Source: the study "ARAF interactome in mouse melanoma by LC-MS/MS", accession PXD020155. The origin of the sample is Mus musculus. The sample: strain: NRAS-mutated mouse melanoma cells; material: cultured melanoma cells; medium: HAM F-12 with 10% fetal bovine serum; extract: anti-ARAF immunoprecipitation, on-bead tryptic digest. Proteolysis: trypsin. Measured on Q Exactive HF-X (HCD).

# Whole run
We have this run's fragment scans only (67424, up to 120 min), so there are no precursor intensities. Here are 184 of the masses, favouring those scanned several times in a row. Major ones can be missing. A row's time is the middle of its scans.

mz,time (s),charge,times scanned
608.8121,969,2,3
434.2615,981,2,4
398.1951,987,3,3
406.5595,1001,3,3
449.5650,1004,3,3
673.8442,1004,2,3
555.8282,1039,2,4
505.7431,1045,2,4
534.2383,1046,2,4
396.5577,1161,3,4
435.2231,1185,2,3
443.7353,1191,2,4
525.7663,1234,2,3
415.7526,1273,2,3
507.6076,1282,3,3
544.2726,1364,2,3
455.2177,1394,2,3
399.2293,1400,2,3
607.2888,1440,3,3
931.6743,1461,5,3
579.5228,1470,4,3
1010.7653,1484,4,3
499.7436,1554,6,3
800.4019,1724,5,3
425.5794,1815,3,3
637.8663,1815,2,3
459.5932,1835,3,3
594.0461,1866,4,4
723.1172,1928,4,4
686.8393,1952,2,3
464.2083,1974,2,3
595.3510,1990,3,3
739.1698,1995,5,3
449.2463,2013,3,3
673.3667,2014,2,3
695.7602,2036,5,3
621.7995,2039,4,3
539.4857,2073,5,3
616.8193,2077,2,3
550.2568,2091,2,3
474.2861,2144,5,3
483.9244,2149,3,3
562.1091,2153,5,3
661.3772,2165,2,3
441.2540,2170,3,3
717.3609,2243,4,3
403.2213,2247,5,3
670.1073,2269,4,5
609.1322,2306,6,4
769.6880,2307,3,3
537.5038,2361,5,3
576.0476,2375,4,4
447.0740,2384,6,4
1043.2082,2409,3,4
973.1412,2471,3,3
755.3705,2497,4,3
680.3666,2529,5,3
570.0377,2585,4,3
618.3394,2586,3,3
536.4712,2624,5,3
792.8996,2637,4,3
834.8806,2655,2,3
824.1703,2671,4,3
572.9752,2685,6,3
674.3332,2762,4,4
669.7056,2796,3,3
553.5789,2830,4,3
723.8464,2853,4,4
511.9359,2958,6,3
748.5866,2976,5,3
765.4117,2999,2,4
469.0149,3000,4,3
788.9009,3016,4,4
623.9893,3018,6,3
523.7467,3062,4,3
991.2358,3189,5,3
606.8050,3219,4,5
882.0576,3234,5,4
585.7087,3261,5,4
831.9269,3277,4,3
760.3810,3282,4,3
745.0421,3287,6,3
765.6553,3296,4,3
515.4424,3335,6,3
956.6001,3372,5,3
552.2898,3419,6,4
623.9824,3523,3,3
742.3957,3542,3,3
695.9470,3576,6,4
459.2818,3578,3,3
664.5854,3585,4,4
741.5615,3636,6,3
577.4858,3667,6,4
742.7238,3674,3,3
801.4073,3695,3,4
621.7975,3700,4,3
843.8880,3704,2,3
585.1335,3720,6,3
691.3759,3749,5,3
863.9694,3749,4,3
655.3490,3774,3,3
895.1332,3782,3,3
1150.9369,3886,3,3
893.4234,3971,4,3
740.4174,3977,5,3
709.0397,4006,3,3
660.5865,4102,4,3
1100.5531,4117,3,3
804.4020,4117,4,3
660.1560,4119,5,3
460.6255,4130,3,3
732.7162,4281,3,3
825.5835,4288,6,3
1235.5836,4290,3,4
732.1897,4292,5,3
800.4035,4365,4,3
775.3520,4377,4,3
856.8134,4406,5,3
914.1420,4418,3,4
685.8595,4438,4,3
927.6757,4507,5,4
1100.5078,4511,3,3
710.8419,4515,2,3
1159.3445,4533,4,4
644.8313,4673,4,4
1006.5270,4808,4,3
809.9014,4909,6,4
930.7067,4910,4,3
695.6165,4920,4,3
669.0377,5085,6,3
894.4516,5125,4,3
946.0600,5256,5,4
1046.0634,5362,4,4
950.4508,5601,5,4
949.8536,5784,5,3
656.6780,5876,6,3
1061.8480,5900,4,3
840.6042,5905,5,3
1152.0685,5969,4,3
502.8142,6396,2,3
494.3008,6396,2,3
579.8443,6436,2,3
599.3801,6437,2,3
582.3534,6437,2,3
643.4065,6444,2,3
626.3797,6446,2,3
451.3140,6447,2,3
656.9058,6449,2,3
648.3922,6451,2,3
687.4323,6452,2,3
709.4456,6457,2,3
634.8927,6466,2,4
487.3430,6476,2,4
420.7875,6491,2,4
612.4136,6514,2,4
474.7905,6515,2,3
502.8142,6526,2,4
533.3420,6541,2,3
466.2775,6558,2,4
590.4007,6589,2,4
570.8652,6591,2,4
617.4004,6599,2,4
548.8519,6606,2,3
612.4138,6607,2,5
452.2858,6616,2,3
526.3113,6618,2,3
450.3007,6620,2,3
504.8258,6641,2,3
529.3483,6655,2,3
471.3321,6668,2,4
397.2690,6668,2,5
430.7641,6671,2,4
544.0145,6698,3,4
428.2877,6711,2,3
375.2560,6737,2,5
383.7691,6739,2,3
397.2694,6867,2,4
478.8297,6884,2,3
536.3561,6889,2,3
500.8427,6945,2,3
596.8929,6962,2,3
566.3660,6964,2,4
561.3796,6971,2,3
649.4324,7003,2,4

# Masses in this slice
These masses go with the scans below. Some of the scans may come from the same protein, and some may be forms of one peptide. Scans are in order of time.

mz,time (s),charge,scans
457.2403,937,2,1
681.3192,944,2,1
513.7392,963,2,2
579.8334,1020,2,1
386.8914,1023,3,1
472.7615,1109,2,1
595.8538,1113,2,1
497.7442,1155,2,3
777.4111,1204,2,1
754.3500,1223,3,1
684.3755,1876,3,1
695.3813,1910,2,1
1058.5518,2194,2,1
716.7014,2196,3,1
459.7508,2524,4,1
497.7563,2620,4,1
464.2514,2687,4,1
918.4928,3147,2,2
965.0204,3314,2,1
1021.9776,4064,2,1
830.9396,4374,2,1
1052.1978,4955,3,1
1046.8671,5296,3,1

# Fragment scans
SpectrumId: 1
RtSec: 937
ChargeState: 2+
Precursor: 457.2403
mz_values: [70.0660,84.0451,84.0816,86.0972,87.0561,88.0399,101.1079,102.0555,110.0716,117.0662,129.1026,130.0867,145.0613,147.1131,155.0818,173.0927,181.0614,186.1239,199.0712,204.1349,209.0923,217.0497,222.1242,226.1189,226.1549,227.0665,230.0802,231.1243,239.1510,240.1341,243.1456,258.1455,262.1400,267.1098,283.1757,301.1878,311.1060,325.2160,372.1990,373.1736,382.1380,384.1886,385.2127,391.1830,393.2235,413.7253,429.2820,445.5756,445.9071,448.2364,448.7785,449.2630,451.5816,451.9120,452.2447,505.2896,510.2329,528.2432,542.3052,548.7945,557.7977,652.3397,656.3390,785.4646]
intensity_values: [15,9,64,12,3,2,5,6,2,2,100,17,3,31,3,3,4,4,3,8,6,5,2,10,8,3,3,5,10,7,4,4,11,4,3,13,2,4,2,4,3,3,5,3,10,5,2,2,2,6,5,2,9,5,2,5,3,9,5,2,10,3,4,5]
Fragment annotation: y1-H2O = 129.1026, immonium K-NH3 = 84.0816, y1 = 147.1131, y1-NH3 = 130.0867, immonium L/I = 86.0972, y2 = 262.1400, y4 = 528.2432, immonium E-H2O = 84.0451, b3-H2O = 240.1341, precursor-H2O²⁺ = 448.2364, immonium E = 102.0555, y7²⁺ = 413.7253, y6²⁺ = 385.2127, b5-H2O = 505.2896, immonium K = 101.1079, b3 = 258.1455, y3-H2O = 373.1736, y5 = 656.3390, b2 = 145.0613, y4-H2O = 510.2329, b6 = 652.3397, internal-HED = 382.1380, b7²⁺ = 384.1886, y3 = 391.1830, immonium D = 88.0399, immonium H = 110.0716, a2 = 117.0662
Candidates:
* SGLKHEDK - 99%

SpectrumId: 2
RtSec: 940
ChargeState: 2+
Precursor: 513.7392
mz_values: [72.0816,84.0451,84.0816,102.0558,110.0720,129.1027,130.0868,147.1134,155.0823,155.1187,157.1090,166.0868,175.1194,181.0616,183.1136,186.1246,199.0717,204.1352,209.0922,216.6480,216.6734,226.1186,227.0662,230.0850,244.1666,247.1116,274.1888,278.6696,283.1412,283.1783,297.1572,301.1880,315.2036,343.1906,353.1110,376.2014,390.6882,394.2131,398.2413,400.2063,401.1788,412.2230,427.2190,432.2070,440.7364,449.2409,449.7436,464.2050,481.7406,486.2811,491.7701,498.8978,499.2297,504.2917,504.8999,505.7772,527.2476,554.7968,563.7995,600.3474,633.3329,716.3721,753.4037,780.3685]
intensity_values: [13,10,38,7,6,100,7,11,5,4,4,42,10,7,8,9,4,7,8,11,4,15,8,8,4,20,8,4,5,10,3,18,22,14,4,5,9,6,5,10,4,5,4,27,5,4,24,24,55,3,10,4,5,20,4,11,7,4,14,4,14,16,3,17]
Fragment annotation: y1-H2O = 129.1027, precursor-CH4SO²⁺ = 481.7406, immonium K-NH3 = 84.0816, y8-CH4SO²⁺ = 432.2070, y8²⁺ = 464.2050, b2 = 247.1116, y5 = 504.2917, y7 = 780.3685, y7-CH4SO = 716.3721, y6 = 633.3329, immonium V = 72.0816, y1 = 147.1134, immonium E-H2O = 84.0451, y7²⁺ = 390.6882, b2-CH4SO = 183.1136, immonium E = 102.0558, y1-NH3 = 130.0868, y5-H2O = 486.2811
Candidates:
* VM[+15.9949]M[+15.9949]EGGRSK - 99%

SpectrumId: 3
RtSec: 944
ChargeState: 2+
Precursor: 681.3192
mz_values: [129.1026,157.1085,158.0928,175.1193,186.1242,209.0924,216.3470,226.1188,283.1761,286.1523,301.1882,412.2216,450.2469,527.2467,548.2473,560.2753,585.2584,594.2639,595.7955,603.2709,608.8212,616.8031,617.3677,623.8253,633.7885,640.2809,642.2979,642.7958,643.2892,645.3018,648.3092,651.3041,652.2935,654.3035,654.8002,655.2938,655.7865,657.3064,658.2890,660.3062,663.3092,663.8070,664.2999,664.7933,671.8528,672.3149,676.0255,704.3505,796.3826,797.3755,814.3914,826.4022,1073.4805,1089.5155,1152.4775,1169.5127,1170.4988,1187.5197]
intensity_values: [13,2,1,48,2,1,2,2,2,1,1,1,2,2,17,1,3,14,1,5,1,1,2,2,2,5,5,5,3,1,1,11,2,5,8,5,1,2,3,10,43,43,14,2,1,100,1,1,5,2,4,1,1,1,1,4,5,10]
Fragment annotation: precursor-H2O²⁺ = 672.3149, y1 = 175.1193, b4 = 548.2473, b10²⁺ = 594.2639, b10 = 1187.5197, y10²⁺ = 603.2709, b10-NH3 = 1170.4988, y7-H2O = 796.3826, y6-H2O = 640.2809, y7 = 814.3914, b10-H2O = 1169.5127, y6 = 658.2890, b10-H2O²⁺ = 585.2584, y7-NH3 = 797.3755, y1-H2O = 157.1085, b2 = 286.1523, y1-NH3 = 158.0928, b5 = 704.3505
Candidates:
* REFDRHSGSDR - 99%

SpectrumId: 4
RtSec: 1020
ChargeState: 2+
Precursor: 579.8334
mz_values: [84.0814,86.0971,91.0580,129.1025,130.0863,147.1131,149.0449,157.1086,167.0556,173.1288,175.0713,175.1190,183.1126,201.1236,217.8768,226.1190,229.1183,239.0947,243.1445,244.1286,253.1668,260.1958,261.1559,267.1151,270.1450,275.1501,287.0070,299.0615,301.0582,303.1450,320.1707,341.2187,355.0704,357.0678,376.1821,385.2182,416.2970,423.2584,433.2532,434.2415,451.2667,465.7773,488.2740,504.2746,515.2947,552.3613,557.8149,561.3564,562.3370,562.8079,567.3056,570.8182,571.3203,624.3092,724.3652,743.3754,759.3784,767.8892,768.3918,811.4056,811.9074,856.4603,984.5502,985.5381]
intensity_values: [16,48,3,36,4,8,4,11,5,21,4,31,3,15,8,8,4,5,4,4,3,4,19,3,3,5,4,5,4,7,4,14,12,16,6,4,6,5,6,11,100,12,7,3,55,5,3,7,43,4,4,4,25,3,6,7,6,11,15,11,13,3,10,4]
Fragment annotation: immonium L/I = 86.0971, y1 = 175.1190, precursor-NH3²⁺ = 571.3203, immonium K-NH3 = 84.0814, a2 = 201.1236, y7²⁺ = 465.7773, y1-H2O = 157.1086, b8 = 984.5502, b6 = 743.3754, y3 = 416.2970, b2 = 229.1183, precursor-H2O²⁺ = 570.8182, b3 = 385.2182, b7 = 856.4603
Candidates:
* VERQTELKR - 90%

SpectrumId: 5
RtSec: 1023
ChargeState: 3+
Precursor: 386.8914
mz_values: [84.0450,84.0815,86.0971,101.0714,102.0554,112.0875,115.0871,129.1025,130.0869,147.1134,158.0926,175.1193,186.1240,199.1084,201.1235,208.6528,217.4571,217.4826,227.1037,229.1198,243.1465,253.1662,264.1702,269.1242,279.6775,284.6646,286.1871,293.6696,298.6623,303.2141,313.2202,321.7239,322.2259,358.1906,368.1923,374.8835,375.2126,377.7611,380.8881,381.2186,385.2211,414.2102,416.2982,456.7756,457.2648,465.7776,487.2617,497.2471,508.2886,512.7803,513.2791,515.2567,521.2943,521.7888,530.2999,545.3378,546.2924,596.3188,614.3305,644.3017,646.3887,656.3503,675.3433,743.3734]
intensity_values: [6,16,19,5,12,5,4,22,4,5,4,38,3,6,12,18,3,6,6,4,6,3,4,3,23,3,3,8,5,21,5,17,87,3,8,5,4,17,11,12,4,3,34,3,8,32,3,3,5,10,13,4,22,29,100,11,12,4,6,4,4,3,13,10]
The same neutral mass as scan 4, at another charge and at about the same time. The peaks in common include scan 4's b2, b3, b6, y1, y3 and y7²⁺.
Fragment annotation: y8²⁺ = 530.2999, y1 = 175.1193, y3 = 416.2982, y7²⁺ = 465.7776, y8-NH3²⁺ = 521.7888, y8-H2O²⁺ = 521.2943, y2 = 303.2141, immonium L/I = 86.0971, y3²⁺ = 208.6528, immonium K-NH3 = 84.0815, b4 = 513.2791, a2 = 201.1235, immonium E = 102.0554, precursor-NH3³⁺ = 381.2186, precursor-H2O³⁺ = 380.8881, y4 = 545.3378, b6 = 743.3734, y7-NH3²⁺ = 457.2648, b3-NH3 = 368.1923, immonium E-H2O = 84.0450, b5 = 614.3305, immonium Q = 101.0714, b5-H2O²⁺ = 298.6623, immonium R-NH3 = 112.0875, b3 = 385.2211, y5 = 646.3887, internal-ERQT = 515.2567, b2 = 229.1198, y4-H2O²⁺ = 264.1702, y1-NH3 = 158.0926, b5-H2O = 596.3188, y2-NH3 = 286.1871, internal-ERQ = 414.2102, y7-H2O²⁺ = 456.7756
Candidates:
* VERQTELKR - 99%

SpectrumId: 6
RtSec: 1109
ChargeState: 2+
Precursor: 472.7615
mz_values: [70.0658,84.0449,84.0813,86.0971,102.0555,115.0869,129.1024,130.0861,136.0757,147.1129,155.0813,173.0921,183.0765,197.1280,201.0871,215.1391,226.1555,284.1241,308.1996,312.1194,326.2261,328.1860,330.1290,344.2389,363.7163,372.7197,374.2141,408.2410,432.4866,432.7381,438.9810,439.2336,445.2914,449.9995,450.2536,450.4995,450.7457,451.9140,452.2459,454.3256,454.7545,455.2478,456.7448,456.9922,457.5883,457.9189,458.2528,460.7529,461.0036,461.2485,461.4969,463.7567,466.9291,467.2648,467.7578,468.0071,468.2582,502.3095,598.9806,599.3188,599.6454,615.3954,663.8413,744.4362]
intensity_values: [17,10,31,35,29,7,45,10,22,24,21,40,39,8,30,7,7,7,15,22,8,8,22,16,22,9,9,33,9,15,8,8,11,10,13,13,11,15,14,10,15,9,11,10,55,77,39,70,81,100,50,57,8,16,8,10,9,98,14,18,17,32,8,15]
Fragment annotation: y5 = 502.3095, precursor-H2O²⁺ = 463.7567, y1-H2O = 129.1024, a2 = 173.0921, b2-H2O = 183.0765, immonium L/I = 86.0971, y8²⁺ = 408.2410, y6 = 615.3954, immonium K-NH3 = 84.0813, b2 = 201.0871, a1 = 102.0555, y1 = 147.1129, b3-H2O = 312.1194, b3 = 330.1290, y7-H2O²⁺ = 363.7163, y6²⁺ = 308.1996, y7 = 744.4362, y4 = 445.2914, immonium E-H2O = 84.0449, y1-NH3 = 130.0861, y7²⁺ = 372.7197
Candidates:
* EAELGARAK - 99%

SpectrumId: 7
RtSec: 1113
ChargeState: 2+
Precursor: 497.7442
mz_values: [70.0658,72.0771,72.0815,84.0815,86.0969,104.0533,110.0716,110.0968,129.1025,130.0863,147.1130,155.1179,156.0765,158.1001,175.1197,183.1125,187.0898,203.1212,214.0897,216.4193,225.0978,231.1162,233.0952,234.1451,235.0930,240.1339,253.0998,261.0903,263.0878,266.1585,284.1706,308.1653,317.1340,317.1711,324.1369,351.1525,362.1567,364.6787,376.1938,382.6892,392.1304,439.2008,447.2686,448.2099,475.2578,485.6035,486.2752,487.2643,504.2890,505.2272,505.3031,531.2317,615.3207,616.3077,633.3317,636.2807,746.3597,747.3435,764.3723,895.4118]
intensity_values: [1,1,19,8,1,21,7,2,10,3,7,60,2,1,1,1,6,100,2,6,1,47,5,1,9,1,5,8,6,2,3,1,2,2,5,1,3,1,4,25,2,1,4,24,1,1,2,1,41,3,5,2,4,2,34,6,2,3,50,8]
Relative to scan 2, this peptide measures about 31.99 Da lighter. The peaks in common include scan 2's y1, y5 and y6. Moved by the same mass, divided by the ion's charge: that scan's y8²⁺ to 448.2099.
Fragment annotation: a2 = 203.1212, y7 = 764.3723, b2 = 231.1162, y5 = 504.2890, y6 = 633.3317, y7²⁺ = 382.6892, y8²⁺ = 448.2099, immonium M = 104.0533, immonium V = 72.0815, y1-H2O = 129.1025, internal-MM-CO = 235.0930, immonium K-NH3 = 84.0815, y8 = 895.4118, internal-ME = 261.0903, y1 = 147.1130, internal-MM = 263.0878, internal-ME-CO = 233.0952, y6-H2O = 615.3207, y4 = 447.2686, b3 = 362.1567, y1-NH3 = 130.0863, y7-NH3 = 747.3435, y7-H2O = 746.3597, y6²⁺ = 317.1711, y6-NH3 = 616.3077, y5-H2O = 486.2752, internal-MME = 392.1304, y5-NH3 = 487.2643, y6-H2O²⁺ = 308.1653, y8-H2O²⁺ = 439.2008, y2 = 234.1451
Candidates:
* VMMEGGRSK - 99%

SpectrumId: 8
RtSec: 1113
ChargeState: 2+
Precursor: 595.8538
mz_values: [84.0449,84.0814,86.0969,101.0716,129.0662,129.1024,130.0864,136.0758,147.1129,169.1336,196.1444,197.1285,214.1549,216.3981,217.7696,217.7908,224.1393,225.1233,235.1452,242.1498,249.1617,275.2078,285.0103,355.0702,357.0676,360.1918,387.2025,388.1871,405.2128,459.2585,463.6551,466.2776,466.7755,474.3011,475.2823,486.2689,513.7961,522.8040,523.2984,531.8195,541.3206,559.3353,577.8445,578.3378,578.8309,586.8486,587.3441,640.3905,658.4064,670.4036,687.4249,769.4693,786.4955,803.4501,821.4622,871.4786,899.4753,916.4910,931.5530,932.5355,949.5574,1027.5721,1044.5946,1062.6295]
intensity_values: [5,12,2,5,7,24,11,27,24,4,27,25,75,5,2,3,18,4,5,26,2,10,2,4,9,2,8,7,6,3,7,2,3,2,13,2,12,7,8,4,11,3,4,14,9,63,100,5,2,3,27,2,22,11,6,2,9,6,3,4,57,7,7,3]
Fragment annotation: precursor-NH3²⁺ = 587.3441, a2 = 214.1549, precursor-H2O²⁺ = 586.8486, y8 = 949.5574, y6 = 687.4249, immonium Y = 136.0758, b2 = 242.1498, y1-H2O = 129.1024, y1 = 147.1129, y7 = 786.4955, b2-H2O = 224.1393, y8²⁺ = 475.2823, b9-H2O²⁺ = 513.7961, immonium K-NH3 = 84.0814, y1-NH3 = 130.0864, y2 = 275.2078, b8-NH3 = 899.4753, b3-H2O = 387.2025, b3-NH3 = 388.1871, b9 = 1044.5946, b9-NH3 = 1027.5721, b9²⁺ = 522.8040, b3 = 405.2128, b8 = 916.4910, a1 = 101.0716, immonium Q-NH3 = 84.0449, y8-NH3 = 932.5355, y9²⁺ = 531.8195, b2-NH3 = 225.1233, y6-NH3 = 670.4036, y4 = 474.3011, b4-H2O = 486.2689, immonium L/I = 86.0969, y7-NH3 = 769.4693
Candidates:
* QIYVGRAQKK - 99%

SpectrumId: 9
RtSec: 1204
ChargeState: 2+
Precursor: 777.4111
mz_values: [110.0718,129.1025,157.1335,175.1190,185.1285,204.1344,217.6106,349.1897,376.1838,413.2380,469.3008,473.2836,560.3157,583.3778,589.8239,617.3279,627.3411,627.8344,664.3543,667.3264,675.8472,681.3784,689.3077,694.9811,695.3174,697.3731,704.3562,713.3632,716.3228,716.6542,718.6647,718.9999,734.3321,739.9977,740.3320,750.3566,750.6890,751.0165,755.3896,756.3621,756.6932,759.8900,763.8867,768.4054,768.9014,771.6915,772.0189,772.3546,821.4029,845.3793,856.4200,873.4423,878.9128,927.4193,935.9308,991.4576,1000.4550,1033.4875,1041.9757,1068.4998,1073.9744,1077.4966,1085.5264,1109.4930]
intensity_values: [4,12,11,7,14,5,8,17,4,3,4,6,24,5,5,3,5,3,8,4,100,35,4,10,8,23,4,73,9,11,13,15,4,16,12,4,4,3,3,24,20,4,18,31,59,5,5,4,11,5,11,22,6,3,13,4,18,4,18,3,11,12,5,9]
Fragment annotation: b12²⁺ = 675.8472, precursor-NH3²⁺ = 768.9014, b6 = 681.3784, precursor-H2O²⁺ = 768.4054, y8 = 873.4423, a2 = 129.1025, y8-NH3 = 856.4200, b6-NH3 = 664.3543, y2 = 204.1344, b10²⁺ = 589.8239, y10 = 1085.5264, b4 = 469.3008, b12-NH3²⁺ = 667.3264, b13²⁺ = 704.3562, y4 = 376.1838, y10-NH3 = 1068.4998, y6 = 617.3279
Candidates:
* VGRRPDQQLQGDGK - 90%

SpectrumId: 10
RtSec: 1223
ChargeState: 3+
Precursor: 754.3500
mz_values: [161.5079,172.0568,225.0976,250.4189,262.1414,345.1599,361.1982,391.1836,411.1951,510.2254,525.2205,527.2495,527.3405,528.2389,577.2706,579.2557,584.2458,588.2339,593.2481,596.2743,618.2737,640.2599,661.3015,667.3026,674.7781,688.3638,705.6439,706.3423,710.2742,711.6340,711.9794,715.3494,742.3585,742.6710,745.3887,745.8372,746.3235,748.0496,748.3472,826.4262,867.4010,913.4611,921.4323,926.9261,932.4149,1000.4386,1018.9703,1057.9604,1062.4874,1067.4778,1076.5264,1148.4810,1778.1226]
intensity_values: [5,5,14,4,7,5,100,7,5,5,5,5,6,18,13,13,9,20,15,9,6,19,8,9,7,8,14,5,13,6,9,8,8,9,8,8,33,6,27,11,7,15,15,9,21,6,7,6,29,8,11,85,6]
Compared with scan 1, the neutral mass is about 1347.56 Da heavier. The peaks in common include scan 1's y2, y3 and y4. Shifted by that mass, divided by the ion's charge: scan 1's b7²⁺ to 1057.9604 (b19²⁺ here).
Fragment annotation: y19²⁺ = 1062.4874, precursor-H2O³⁺ = 748.3472, y4 = 528.2389, y8 = 913.4611, b11²⁺ = 593.2481, b2 = 225.0976, b7-NH3 = 710.2742, y9 = 1076.5264, y7 = 826.4262, b11-H2O²⁺ = 584.2458, b17-H2O²⁺ = 926.9261, y12-H2O²⁺ = 715.3494, y18²⁺ = 1018.9703, b16²⁺ = 867.4010, b12²⁺ = 674.7781, y3 = 391.1836, y2 = 262.1414, b18²⁺ = 1000.4386, b19²⁺ = 1057.9604, y4-H2O = 510.2254
Candidates:
* HSGSDRSSFSHYSGLKHEDK - 90%
Probable co-eluting peptide: NRDSDKTDTDWR (2+), giving y2 = 361.1982, y4 = 577.2706, b5 = 588.2339, y7 = 921.4323, b10 = 1148.4810

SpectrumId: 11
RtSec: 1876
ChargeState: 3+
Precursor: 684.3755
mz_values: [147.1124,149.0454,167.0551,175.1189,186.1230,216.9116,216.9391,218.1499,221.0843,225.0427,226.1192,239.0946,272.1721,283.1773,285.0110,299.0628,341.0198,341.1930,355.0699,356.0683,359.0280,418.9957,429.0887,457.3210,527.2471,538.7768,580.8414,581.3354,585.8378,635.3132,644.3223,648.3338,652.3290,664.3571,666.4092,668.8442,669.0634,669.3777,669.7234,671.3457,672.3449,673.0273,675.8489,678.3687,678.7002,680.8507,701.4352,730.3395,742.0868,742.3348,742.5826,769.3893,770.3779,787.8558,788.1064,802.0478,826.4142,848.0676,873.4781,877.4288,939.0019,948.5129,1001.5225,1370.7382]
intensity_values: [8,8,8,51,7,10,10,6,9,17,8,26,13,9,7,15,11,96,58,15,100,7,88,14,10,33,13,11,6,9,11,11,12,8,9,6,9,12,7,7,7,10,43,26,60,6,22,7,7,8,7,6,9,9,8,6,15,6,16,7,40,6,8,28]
Against scan 9, the neutral mass is about 497.30 Da heavier. Recurring here: scan 9's b12²⁺. Shifted by that mass: that scan's y2 to 701.4352 (y6 here), y4 to 873.4781 (y8 here), y8 to 1370.7382 (y12 here).
Fragment annotation: b6²⁺ = 341.1930, precursor-NH3³⁺ = 678.7002, y1 = 175.1189, b12²⁺ = 675.8489, b17²⁺ = 939.0019, y12 = 1370.7382, precursor-H2O³⁺ = 678.3687, y6 = 701.4352, y8 = 873.4781, b6-NH3 = 664.3571
Candidates:
* VGRRPDQQLQGDGKLIDR - 90%

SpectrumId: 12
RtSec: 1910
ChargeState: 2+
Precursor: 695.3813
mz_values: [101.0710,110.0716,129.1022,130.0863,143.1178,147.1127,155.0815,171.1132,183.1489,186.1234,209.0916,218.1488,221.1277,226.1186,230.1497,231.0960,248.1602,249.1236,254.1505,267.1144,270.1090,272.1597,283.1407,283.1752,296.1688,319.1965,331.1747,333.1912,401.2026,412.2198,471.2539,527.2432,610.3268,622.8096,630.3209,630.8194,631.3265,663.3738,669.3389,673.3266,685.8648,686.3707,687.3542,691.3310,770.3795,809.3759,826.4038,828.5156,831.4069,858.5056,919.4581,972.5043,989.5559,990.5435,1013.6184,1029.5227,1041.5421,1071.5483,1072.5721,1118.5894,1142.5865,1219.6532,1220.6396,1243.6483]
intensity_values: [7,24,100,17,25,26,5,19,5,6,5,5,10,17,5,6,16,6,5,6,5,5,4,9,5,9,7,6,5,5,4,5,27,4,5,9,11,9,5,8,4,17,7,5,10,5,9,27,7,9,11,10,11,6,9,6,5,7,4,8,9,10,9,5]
Fragment annotation: y1-H2O = 129.1022, y11²⁺ = 610.3268, y1 = 147.1127, a2 = 143.1178, b2 = 171.1132, precursor-H2O²⁺ = 686.3707, y1-NH3 = 130.0863, y2 = 248.1602, y9 = 989.5559, b9 = 972.5043, y11 = 1219.6532, y3 = 319.1965, b11 = 1142.5865, y8 = 858.5056, y10 = 1118.5894, b10 = 1071.5483, b4 = 401.2026, b12 = 1243.6483, b3 = 272.1597, b3-H2O = 254.1505, y2-H2O = 230.1497
Candidates:
* AVTEMNGRIVATK - 99%

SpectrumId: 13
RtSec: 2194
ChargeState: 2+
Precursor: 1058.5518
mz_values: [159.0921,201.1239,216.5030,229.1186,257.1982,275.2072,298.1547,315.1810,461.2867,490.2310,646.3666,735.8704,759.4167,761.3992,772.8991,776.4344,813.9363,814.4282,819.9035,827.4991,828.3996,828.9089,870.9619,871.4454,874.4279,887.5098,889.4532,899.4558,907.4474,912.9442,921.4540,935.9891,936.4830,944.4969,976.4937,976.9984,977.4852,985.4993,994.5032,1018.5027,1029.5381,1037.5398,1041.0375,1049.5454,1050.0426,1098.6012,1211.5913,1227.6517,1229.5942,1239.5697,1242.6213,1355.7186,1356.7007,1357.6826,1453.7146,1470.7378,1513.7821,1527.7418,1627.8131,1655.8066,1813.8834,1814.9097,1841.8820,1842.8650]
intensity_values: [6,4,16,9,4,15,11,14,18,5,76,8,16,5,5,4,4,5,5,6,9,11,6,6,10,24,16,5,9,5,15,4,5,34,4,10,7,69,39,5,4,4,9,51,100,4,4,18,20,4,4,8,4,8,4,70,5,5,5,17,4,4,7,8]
Fragment annotation: precursor-NH3²⁺ = 1050.0426, y5 = 646.3666, b13 = 1470.7378, b17²⁺ = 985.4993, precursor-H2O²⁺ = 1049.5454, y16²⁺ = 944.4969, b7 = 887.5098, y11 = 1229.5942, y3 = 461.2867, b10 = 1227.6517, b15 = 1655.8066, b6 = 759.4167, y8 = 889.4532, y2 = 275.2072, b16²⁺ = 921.4540, internal-WK = 315.1810, b17-NH3²⁺ = 976.9984, b15²⁺ = 828.3996, b2 = 229.1186, b12 = 1355.7186, y12 = 1357.6826, b13²⁺ = 735.8704, b16 = 1841.8820, y8-H2O = 871.4454, immonium W = 159.0921, y15²⁺ = 870.9619, b15-NH3²⁺ = 819.9035, y7-H2O = 814.4282, y13 = 1513.7821, b16-NH3²⁺ = 912.9442, y9 = 1018.5027, b14 = 1527.7418, b4 = 490.2310, y16-NH3²⁺ 13C = 936.4830, a15 = 1627.8131, y6 = 761.3992, a2 = 201.1239, b13-NH3 = 1453.7146, b17-H2O²⁺ = 976.4937, y14²⁺ = 813.9363, y11-H2O = 1211.5913, b9 = 1098.6012, y2-H2O = 257.1982, y16-NH3²⁺ = 935.9891
Candidates:
* VEFNIRKPNEGADGQWKK - 99%

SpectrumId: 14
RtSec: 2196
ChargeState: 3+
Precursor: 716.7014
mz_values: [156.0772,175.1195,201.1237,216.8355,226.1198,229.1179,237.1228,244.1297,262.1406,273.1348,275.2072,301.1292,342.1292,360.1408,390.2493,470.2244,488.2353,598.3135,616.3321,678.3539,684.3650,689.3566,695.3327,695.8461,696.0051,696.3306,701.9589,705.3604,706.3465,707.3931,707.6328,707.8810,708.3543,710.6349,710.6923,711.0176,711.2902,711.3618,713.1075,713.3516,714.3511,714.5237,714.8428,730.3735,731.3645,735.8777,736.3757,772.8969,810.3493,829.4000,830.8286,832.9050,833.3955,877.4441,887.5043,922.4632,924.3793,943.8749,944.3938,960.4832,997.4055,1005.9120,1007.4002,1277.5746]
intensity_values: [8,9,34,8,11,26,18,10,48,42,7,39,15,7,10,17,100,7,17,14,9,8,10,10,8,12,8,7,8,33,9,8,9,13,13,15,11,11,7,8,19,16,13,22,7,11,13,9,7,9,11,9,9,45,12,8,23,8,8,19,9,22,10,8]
Fragment annotation: a2 = 201.1237, b2 = 229.1179, y16²⁺ = 960.4832, precursor-NH3³⁺ = 711.0176, y5 = 678.3539, b13²⁺ 13C = 736.3757, precursor-H2O³⁺ = 710.6923, b7 = 887.5043, b13²⁺ = 735.8777, y12²⁺ = 695.3327, y2 = 275.2072
Candidates:
* VEFNIRKPNEGADGQW[+31.9898]KK - 35%

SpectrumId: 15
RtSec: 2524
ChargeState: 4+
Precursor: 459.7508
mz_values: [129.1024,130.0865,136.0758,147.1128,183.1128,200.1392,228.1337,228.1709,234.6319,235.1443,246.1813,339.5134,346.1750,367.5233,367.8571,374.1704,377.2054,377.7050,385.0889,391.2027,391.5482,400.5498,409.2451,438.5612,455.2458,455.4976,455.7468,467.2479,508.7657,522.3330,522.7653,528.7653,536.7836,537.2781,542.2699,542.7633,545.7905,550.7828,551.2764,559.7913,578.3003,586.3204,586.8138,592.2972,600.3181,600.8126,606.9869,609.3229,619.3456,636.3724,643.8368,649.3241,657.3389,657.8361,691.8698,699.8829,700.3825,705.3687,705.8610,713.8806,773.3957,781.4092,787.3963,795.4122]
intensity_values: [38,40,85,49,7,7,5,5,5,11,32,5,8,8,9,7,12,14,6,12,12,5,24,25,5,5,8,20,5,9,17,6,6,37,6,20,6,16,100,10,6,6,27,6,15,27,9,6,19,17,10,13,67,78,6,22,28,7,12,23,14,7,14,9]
Fragment annotation: b9²⁺ = 551.2764, immonium Y = 136.0758, b11²⁺ = 657.8361, y1 = 147.1128, y1-NH3 = 130.0865, y1-H2O = 129.1024, y2 = 246.1813, b10²⁺ = 600.8126, y3 = 409.2451, b9-NH3²⁺ = 542.7633, y5-NH3 = 619.3456, b8²⁺ = 522.7653, y5 = 636.3724, b13-NH3²⁺ = 787.3963, b11-NH3²⁺ = 649.3241, b12-NH3²⁺ = 705.8610, b6²⁺ = 377.2054, y4 = 522.3330, b9³⁺ = 367.8571, precursor-NH3⁴⁺ 13C = 455.7468, b12-H2O²⁺ = 705.3687, internal-NL-CO = 200.1392, b9-H2O²⁺ = 542.2699, b10-NH3²⁺ = 592.2972, precursor-NH3⁴⁺ = 455.4976, internal-NL = 228.1337, y2-H2O = 228.1709, precursor-H2O⁴⁺ = 455.2458
Candidates:
* [-17.0265]-QDRITRYQGVNLYVK - 99%

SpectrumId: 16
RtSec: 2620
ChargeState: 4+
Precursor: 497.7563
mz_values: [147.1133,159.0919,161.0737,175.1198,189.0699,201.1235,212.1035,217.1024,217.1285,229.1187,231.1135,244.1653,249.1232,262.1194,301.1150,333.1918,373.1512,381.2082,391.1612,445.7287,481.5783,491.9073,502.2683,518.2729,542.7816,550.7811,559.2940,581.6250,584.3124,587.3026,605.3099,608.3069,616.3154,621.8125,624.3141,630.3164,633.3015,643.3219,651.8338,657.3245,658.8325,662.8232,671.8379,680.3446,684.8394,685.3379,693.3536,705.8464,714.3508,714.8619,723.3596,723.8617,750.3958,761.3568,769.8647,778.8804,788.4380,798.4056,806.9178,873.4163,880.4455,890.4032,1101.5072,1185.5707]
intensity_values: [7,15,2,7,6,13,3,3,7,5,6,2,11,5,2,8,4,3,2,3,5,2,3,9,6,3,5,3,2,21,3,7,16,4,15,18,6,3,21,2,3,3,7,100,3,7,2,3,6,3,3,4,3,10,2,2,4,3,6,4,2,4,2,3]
Relative to scan 13, the neutral mass is about 128.09 Da lighter. Shared peaks include scan 13's b2. Shifted by that mass: scan 13's y2 to 147.1133 (y1 here), y3 to 333.1918 (y2 here), y5 to 518.2729 (y4 here), y6 to 633.3015 (y5 here), y8 to 761.3568 (y7 here).
Fragment annotation: y15³⁺ = 587.3026, y16³⁺ = 630.3164, immonium W = 159.0919, a2 = 201.1235, y7 = 761.3568, y4 = 518.2729, y2 = 333.1918, y1 = 147.1133, y14²⁺ = 806.9178, y5 = 633.3015, b2 = 229.1187, y8 = 890.4032, internal-EFN-H2O = 373.1512, y12-NH3²⁺ = 684.8394, y14-NH3²⁺ = 798.4056, y15²⁺ = 880.4455, y12²⁺ = 693.3536, internal-EFN = 391.1612, y10 = 1101.5072, internal-NEG = 301.1150
Candidates:
* VEFNIRKPNEGADGQWK - 99%

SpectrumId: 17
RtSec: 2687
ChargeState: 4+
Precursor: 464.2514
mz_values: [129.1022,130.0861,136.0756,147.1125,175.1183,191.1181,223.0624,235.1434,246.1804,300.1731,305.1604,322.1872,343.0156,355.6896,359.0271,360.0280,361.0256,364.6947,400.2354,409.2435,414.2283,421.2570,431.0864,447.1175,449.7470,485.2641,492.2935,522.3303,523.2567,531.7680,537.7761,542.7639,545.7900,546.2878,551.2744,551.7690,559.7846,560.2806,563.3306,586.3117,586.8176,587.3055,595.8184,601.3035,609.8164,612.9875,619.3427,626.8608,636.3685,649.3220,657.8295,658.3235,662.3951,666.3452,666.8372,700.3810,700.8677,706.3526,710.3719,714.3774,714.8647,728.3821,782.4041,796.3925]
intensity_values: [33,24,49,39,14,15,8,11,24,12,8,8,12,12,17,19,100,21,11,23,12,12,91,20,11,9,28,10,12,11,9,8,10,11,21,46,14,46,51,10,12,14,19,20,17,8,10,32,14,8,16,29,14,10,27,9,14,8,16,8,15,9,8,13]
Relative to scan 15, the neutral mass is about 18.00 Da heavier. Recurring here: that scan's y1, y2, y3, y4 and y5. Shifted by that mass, divided by the ion's charge: scan 15's b8²⁺ to 531.7680, b9²⁺ to 560.2806, b10²⁺ to 609.8164, b11²⁺ to 666.8372.
Fragment annotation: immonium Y = 136.0756, b9²⁺ = 560.2806, b9-NH3²⁺ = 551.7690, y1 = 147.1125, y1-H2O = 129.1022, b11-NH3²⁺ = 658.3235, b11²⁺ = 666.8372, y1-NH3 = 130.0861, y2 = 246.1804, y3 = 409.2435, b9-H2O²⁺ = 551.2744, b10-NH3²⁺ = 601.3035, b10²⁺ = 609.8164, b11-H2O²⁺ = 657.8295, b12-NH3²⁺ = 714.8647, y5 = 636.3685, b13-NH3²⁺ = 796.3925, b8-NH3²⁺ = 523.2567, y10³⁺ = 414.2283, b8²⁺ = 531.7680, y4 = 522.3303, y5-NH3 = 619.3427, b12-H2O²⁺ = 714.3774
Candidates:
* QDRITRYQ[+0.9840]GVNLYVK - 50%
* Q[+0.9840]DRITRYQGVNLYVK - 40%
The fragments leave the site open.

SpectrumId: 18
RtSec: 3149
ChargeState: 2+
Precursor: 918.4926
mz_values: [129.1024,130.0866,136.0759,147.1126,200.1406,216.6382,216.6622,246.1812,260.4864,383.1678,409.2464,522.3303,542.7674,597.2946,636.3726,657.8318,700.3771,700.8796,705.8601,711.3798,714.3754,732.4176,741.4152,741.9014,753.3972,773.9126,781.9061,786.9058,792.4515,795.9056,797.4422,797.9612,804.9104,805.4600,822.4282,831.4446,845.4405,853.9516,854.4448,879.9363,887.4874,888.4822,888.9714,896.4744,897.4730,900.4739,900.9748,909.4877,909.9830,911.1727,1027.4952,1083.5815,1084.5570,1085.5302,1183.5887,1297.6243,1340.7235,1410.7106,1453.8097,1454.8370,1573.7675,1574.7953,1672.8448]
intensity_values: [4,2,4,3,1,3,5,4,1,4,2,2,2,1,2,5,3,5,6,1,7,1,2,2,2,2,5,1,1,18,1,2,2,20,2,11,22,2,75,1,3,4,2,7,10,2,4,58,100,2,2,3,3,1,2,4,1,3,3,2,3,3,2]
The same neutral mass as scan 15, at another charge, but 10 min later. Recurring here: that scan's b11²⁺, y1, y2, y3, y4 and y5.
Fragment annotation: precursor-NH3²⁺ = 909.9830, precursor-H2O²⁺ = 909.4877, b14²⁺ = 845.4405, y13²⁺ = 805.4600, b13²⁺ = 795.9056, b12²⁺ = 714.3754, b12-NH3²⁺ = 705.8601, b11²⁺ = 657.8318, y2 = 246.1812, b3 = 383.1678, y1-H2O = 129.1024, b11-NH3 = 1297.6243, immonium Y = 136.0759, y1 = 147.1126, y9 = 1083.5815, b12-NH3 = 1410.7106, b13-NH3 = 1573.7675, y12 = 1453.8097, b10-NH3 = 1183.5887, b8-NH3 = 1027.4952, y4 = 522.3303, y1-NH3 = 130.0866, y3 = 409.2464, y5 = 636.3726, b9-NH3²⁺ = 542.7674, b14-NH3 = 1672.8448, b6 = 753.3972, y7 = 792.4515, b5 = 597.2946, b13-H2O²⁺ = 786.9058, y11 = 1340.7235
Candidates:
* [-17.0265]-QDRITRYQGVNLYVK - 99%

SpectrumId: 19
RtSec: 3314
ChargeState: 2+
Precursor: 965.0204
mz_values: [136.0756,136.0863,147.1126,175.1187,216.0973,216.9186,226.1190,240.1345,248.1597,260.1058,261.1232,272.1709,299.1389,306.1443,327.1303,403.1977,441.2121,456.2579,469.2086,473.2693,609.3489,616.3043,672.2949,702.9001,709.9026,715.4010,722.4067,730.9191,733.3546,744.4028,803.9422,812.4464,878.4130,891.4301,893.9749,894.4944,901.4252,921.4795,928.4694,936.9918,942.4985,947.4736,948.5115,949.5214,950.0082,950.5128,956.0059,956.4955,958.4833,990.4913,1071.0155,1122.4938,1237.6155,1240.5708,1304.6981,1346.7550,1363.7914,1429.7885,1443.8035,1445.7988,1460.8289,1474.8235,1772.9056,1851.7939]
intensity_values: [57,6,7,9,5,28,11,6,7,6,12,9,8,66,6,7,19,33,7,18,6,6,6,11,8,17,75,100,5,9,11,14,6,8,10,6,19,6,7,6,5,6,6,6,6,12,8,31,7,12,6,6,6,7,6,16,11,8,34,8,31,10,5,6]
Fragment annotation: y13²⁺ = 730.9191, y13-NH3²⁺ = 722.4067, b3 = 306.1443, immonium Y = 136.0756, y13-NH3 = 1443.8035, y4 = 456.2579, precursor-NH3²⁺ = 956.4955, y13 = 1460.8289, a4 = 441.2121, y12-NH3 = 1346.7550, y14²⁺ = 812.4464, internal-YP = 261.1232, y12 = 1363.7914, y14-NH3²⁺ = 803.9422, y15²⁺ = 893.9749, y2 = 272.1709, y1 = 175.1187, precursor-H2O²⁺ = 956.0059, b4 = 469.2086, y5-NH3 = 609.3489, b8 = 878.4130, internal-SQ = 216.0973
Candidates:
* AAYYPPSQIAQLR[+14.0157]PSPR - 90%

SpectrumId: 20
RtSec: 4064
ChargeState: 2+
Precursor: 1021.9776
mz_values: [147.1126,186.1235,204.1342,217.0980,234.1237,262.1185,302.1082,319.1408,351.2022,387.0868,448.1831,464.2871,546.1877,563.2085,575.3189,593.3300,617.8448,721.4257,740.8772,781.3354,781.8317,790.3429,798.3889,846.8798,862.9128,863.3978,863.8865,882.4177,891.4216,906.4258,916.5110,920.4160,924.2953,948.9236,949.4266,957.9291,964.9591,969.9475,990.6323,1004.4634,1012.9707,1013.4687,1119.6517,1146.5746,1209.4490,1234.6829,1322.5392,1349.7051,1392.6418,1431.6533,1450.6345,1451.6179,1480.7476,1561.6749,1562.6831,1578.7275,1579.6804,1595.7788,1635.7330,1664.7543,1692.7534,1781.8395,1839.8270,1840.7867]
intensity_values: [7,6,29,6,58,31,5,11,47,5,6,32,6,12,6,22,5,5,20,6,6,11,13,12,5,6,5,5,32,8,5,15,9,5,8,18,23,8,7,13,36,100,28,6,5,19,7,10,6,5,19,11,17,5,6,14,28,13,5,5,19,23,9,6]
Fragment annotation: precursor-NH3²⁺ = 1013.4687, a2 = 234.1237, y3 = 351.2022, precursor-H2O²⁺ = 1012.9707, y15²⁺ = 891.4216, y4 = 464.2871, b2 = 262.1185, y2 = 204.1342, b13 = 1579.6804, y9 = 1119.6517, y16²⁺ = 964.9591, y15 = 1781.8395, y5 = 593.3300, y12²⁺ = 740.8772, b12 = 1450.6345, y10 = 1234.6829, b14 = 1692.7534, y12 = 1480.7476, b15²⁺ = 920.4160, y13 = 1595.7788, y13²⁺ = 798.3889, b5 = 563.2085, b14²⁺ = 846.8798, b13²⁺ = 790.3429, b3 = 319.1408, y11 = 1349.7051, b8 = 924.2953, b15 = 1839.8270, b16²⁺ 13C = 949.4266, y1 = 147.1126, b11 = 1322.5392, b4 = 448.1831, b13-NH3²⁺ = 781.8317, b13-H2O 13C = 1562.6831, y2-H2O = 186.1235, b13-H2O²⁺ = 781.3354, y5-H2O = 575.3189, b5-NH3 = 546.1877, y15-H2O²⁺ = 882.4177, a14 = 1664.7543, b16²⁺ = 948.9236, y10²⁺ = 617.8448, b10 = 1209.4490, b13-H2O = 1561.6749, y14²⁺ = 862.9128, y6 = 721.4257
Candidates:
* NFGEDMDDERLKELFGK - 99%

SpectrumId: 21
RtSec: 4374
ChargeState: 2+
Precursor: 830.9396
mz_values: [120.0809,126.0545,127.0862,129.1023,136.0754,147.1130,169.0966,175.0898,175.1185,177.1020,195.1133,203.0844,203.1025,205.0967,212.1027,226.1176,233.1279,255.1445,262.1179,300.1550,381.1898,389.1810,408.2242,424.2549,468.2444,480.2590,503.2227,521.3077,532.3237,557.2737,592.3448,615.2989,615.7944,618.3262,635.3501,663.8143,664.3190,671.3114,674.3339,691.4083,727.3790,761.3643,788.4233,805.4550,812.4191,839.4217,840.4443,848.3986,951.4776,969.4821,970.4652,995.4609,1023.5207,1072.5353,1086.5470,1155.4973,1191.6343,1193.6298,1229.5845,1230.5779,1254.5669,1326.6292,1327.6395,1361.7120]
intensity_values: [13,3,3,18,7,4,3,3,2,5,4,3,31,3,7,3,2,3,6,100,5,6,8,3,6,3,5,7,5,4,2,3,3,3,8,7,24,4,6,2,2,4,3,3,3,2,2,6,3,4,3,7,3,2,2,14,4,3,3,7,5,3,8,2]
Fragment annotation: y3 = 300.1550, y2 = 203.1025, internal-PNPVIN = 635.3501, internal-VPNP = 408.2242, immonium Y = 136.0754, internal-PNPVI = 521.3077, internal-PYQ = 389.1810, y5 = 468.2444, internal-NPYQ = 503.2227, internal-PYQPA = 557.2737, b8 = 805.4550, y9 = 970.4652, internal-NPVI = 424.2549, b11 = 1193.6298, b8-NH3 = 788.4233, b7 = 691.4083, b13 = 1361.7120
Candidates:
* AVPNPVINPYQPAPPS - 60%

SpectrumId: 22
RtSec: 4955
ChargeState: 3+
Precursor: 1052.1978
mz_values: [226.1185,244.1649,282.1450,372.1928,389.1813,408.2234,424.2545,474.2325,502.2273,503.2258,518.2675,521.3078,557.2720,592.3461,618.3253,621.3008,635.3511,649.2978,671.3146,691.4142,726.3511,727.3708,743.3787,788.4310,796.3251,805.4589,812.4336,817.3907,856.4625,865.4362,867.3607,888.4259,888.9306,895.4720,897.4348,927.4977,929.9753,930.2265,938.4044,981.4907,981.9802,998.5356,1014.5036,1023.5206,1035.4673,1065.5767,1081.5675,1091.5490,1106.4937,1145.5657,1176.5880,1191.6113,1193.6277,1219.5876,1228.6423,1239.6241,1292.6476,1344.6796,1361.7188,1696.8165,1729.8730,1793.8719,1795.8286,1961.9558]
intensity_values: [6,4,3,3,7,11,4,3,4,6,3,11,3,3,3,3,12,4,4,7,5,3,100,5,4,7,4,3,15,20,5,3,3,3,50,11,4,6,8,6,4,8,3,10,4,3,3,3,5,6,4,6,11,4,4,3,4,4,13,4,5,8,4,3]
Fragment annotation: y6 = 743.3787, y16²⁺ = 897.4348, y16-CH4SO²⁺ = 865.4362, y7 = 856.4625, b13 = 1361.7188, internal-PNPVIN = 635.3511, b11 = 1193.6277, internal-VPNP = 408.2234, internal-PNPVI = 521.3078, y8 = 927.4977, y16 = 1793.8719, y9 = 998.5356, b8 = 805.4589, b7 = 691.4142, internal-PYQ = 389.1813, y18²⁺ = 981.4907, y10 = 1145.5657, internal-NPYQ = 503.2258, internal-QP = 226.1185, b8-NH3 = 788.4310, y6-NH3 = 726.3511, y16-CH4SO = 1729.8730, y15 = 1696.8165, y11 = 1292.6476, internal-PPSGY = 502.2273, internal-NPVI = 424.2545, b11-NH3 = 1176.5880, internal-PPSGYF = 649.2978, y11-CH4SO = 1228.6423, b13-NH3 = 1344.6796, b10 = 1065.5767, y10-CH4SO = 1081.5675, y16-NH3²⁺ = 888.9306, y6²⁺ = 372.1928, internal-PYQPA = 557.2720, y4 = 518.2675, y16-H2O²⁺ = 888.4259, internal-PPS = 282.1450, y18 = 1961.9558
Candidates:
* AVPNPVINPYQPAPPSGYFM[+15.9949]AAIPQTQNR - 90%

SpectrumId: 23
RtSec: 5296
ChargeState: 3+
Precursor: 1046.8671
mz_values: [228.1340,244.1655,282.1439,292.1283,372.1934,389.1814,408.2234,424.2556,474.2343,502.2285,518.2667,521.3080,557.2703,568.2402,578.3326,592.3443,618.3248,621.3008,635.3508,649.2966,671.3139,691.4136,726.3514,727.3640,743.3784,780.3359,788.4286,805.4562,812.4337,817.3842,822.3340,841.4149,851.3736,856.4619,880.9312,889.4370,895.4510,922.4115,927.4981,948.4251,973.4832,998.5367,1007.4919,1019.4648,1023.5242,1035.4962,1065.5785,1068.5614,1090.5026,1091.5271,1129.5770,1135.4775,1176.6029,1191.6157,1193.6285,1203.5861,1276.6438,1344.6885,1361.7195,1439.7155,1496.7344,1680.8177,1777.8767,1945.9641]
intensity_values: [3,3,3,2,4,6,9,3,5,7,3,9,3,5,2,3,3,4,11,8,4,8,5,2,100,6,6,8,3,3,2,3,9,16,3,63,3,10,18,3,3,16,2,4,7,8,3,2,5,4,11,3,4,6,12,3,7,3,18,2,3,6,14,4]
Against scan 22, this peptide measures about 15.99 Da lighter. Recurring here: that scan's b11, b13, y4, y6, y6²⁺, y7, y8 and y9. Shifted by that mass, divided by the ion's charge: scan 22's y10 to 1129.5770, y11 to 1276.6438, y15 to 1680.8177, y16 to 1777.8767, y16²⁺ to 889.4370.
Fragment annotation: y6 = 743.3784, y16²⁺ = 889.4370, y8 = 927.4981, b13 = 1361.7195, y9 = 998.5367, y7 = 856.4619, y16 = 1777.8767, b11 = 1193.6285, y10 = 1129.5770, internal-PNPVIN = 635.3508, internal-PNPVI = 521.3080, internal-VPNP = 408.2234, b7 = 691.4136, internal-PPSGYF = 649.2966, b8 = 805.4562, y11 = 1276.6438, internal-PPSGY = 502.2285, y15 = 1680.8177, internal-PYQ = 389.1814, b8-NH3 = 788.4286, y6-NH3 = 726.3514, y6²⁺ = 372.1934, b11-NH3 = 1176.6029, y18 = 1945.9641, b13-NH3 = 1344.6885, y18²⁺ = 973.4832, b10 = 1065.5785, internal-IN = 228.1340, y4 = 518.2667, y16-NH3²⁺ = 880.9312, y13 = 1496.7344, internal-PYQPA = 557.2703, internal-NPVI = 424.2556, internal-PPS = 282.1439, internal-YQ = 292.1283, b6 = 578.3326, y12 = 1439.7155
Candidates:
* AVPNPVINPYQPAPPSGYFMAAIPQTQNR - 99%

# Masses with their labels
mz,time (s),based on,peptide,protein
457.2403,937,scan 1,SGLKHEDK,Serbp1
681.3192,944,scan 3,REFDRHSGSDR,Serbp1
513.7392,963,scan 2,VM[+15.9949]M[+15.9949]EGGRSK,Pabpc1
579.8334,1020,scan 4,VERQTELKR,Pabpc1
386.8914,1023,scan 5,VERQTELKR,Pabpc1
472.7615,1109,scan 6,EAELGARAK,Pabpc1
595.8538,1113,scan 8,QIYVGRAQKK,Pabpc1
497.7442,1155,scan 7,VMMEGGRSK,Pabpc1
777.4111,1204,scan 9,VGRRPDQQLQGDGK,Serbp1
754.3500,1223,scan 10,HSGSDRSSFSHYSGLKHEDK,Serbp1
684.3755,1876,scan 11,VGRRPDQQLQGDGKLIDR,Serbp1
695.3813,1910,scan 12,AVTEMNGRIVATK,Pabpc1
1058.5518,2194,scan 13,VEFNIRKPNEGADGQWKK,Serbp1
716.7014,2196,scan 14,VEFNIRKPNEGADGQW[+31.9898]KK (only a guess),"Serbp1, if the peptide is right"
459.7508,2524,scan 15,[-17.0265]-QDRITRYQGVNLYVK,Pabpc1
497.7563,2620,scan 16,VEFNIRKPNEGADGQWK,Serbp1
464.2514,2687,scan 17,QDRITRYQ[+0.9840]GVNLYVK (site uncertain),Pabpc1
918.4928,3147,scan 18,[-17.0265]-QDRITRYQGVNLYVK,Pabpc1
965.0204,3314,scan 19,AAYYPPSQIAQLR[+14.0157]PSPR,Pabpc1
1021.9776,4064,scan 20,NFGEDMDDERLKELFGK,Pabpc1
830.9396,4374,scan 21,AVPNPVINPYQPAPPS (uncertain),"Pabpc1, if the peptide is right"
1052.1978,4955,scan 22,AVPNPVINPYQPAPPSGYFM[+15.9949]AAIPQTQNR,Pabpc1
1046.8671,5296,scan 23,AVPNPVINPYQPAPPSGYFMAAIPQTQNR,Pabpc1

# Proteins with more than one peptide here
- Scans 1, 3, 9, 10, 11, 13 and 16: 7 peptides of SERPINE1 mRNA-binding protein 1 (Serbp1, Q9CY58). These scans cover residues 109-126, 191-215 and 303-320 of its 407 residues. Scan 14 may belong here too.
- Scans 2, 4, 5, 6, 7, 8, 12, 15, 17, 18, 19, 20, 22 and 23: 9 peptides of Polyadenylate-binding protein 1 (Pabpc1, P29341). These scans cover residues 180-188, 197-213, 260-278, 285-299, 325-333, 349-361 and 391-436 of its 636 residues. Scan 21 may belong here too.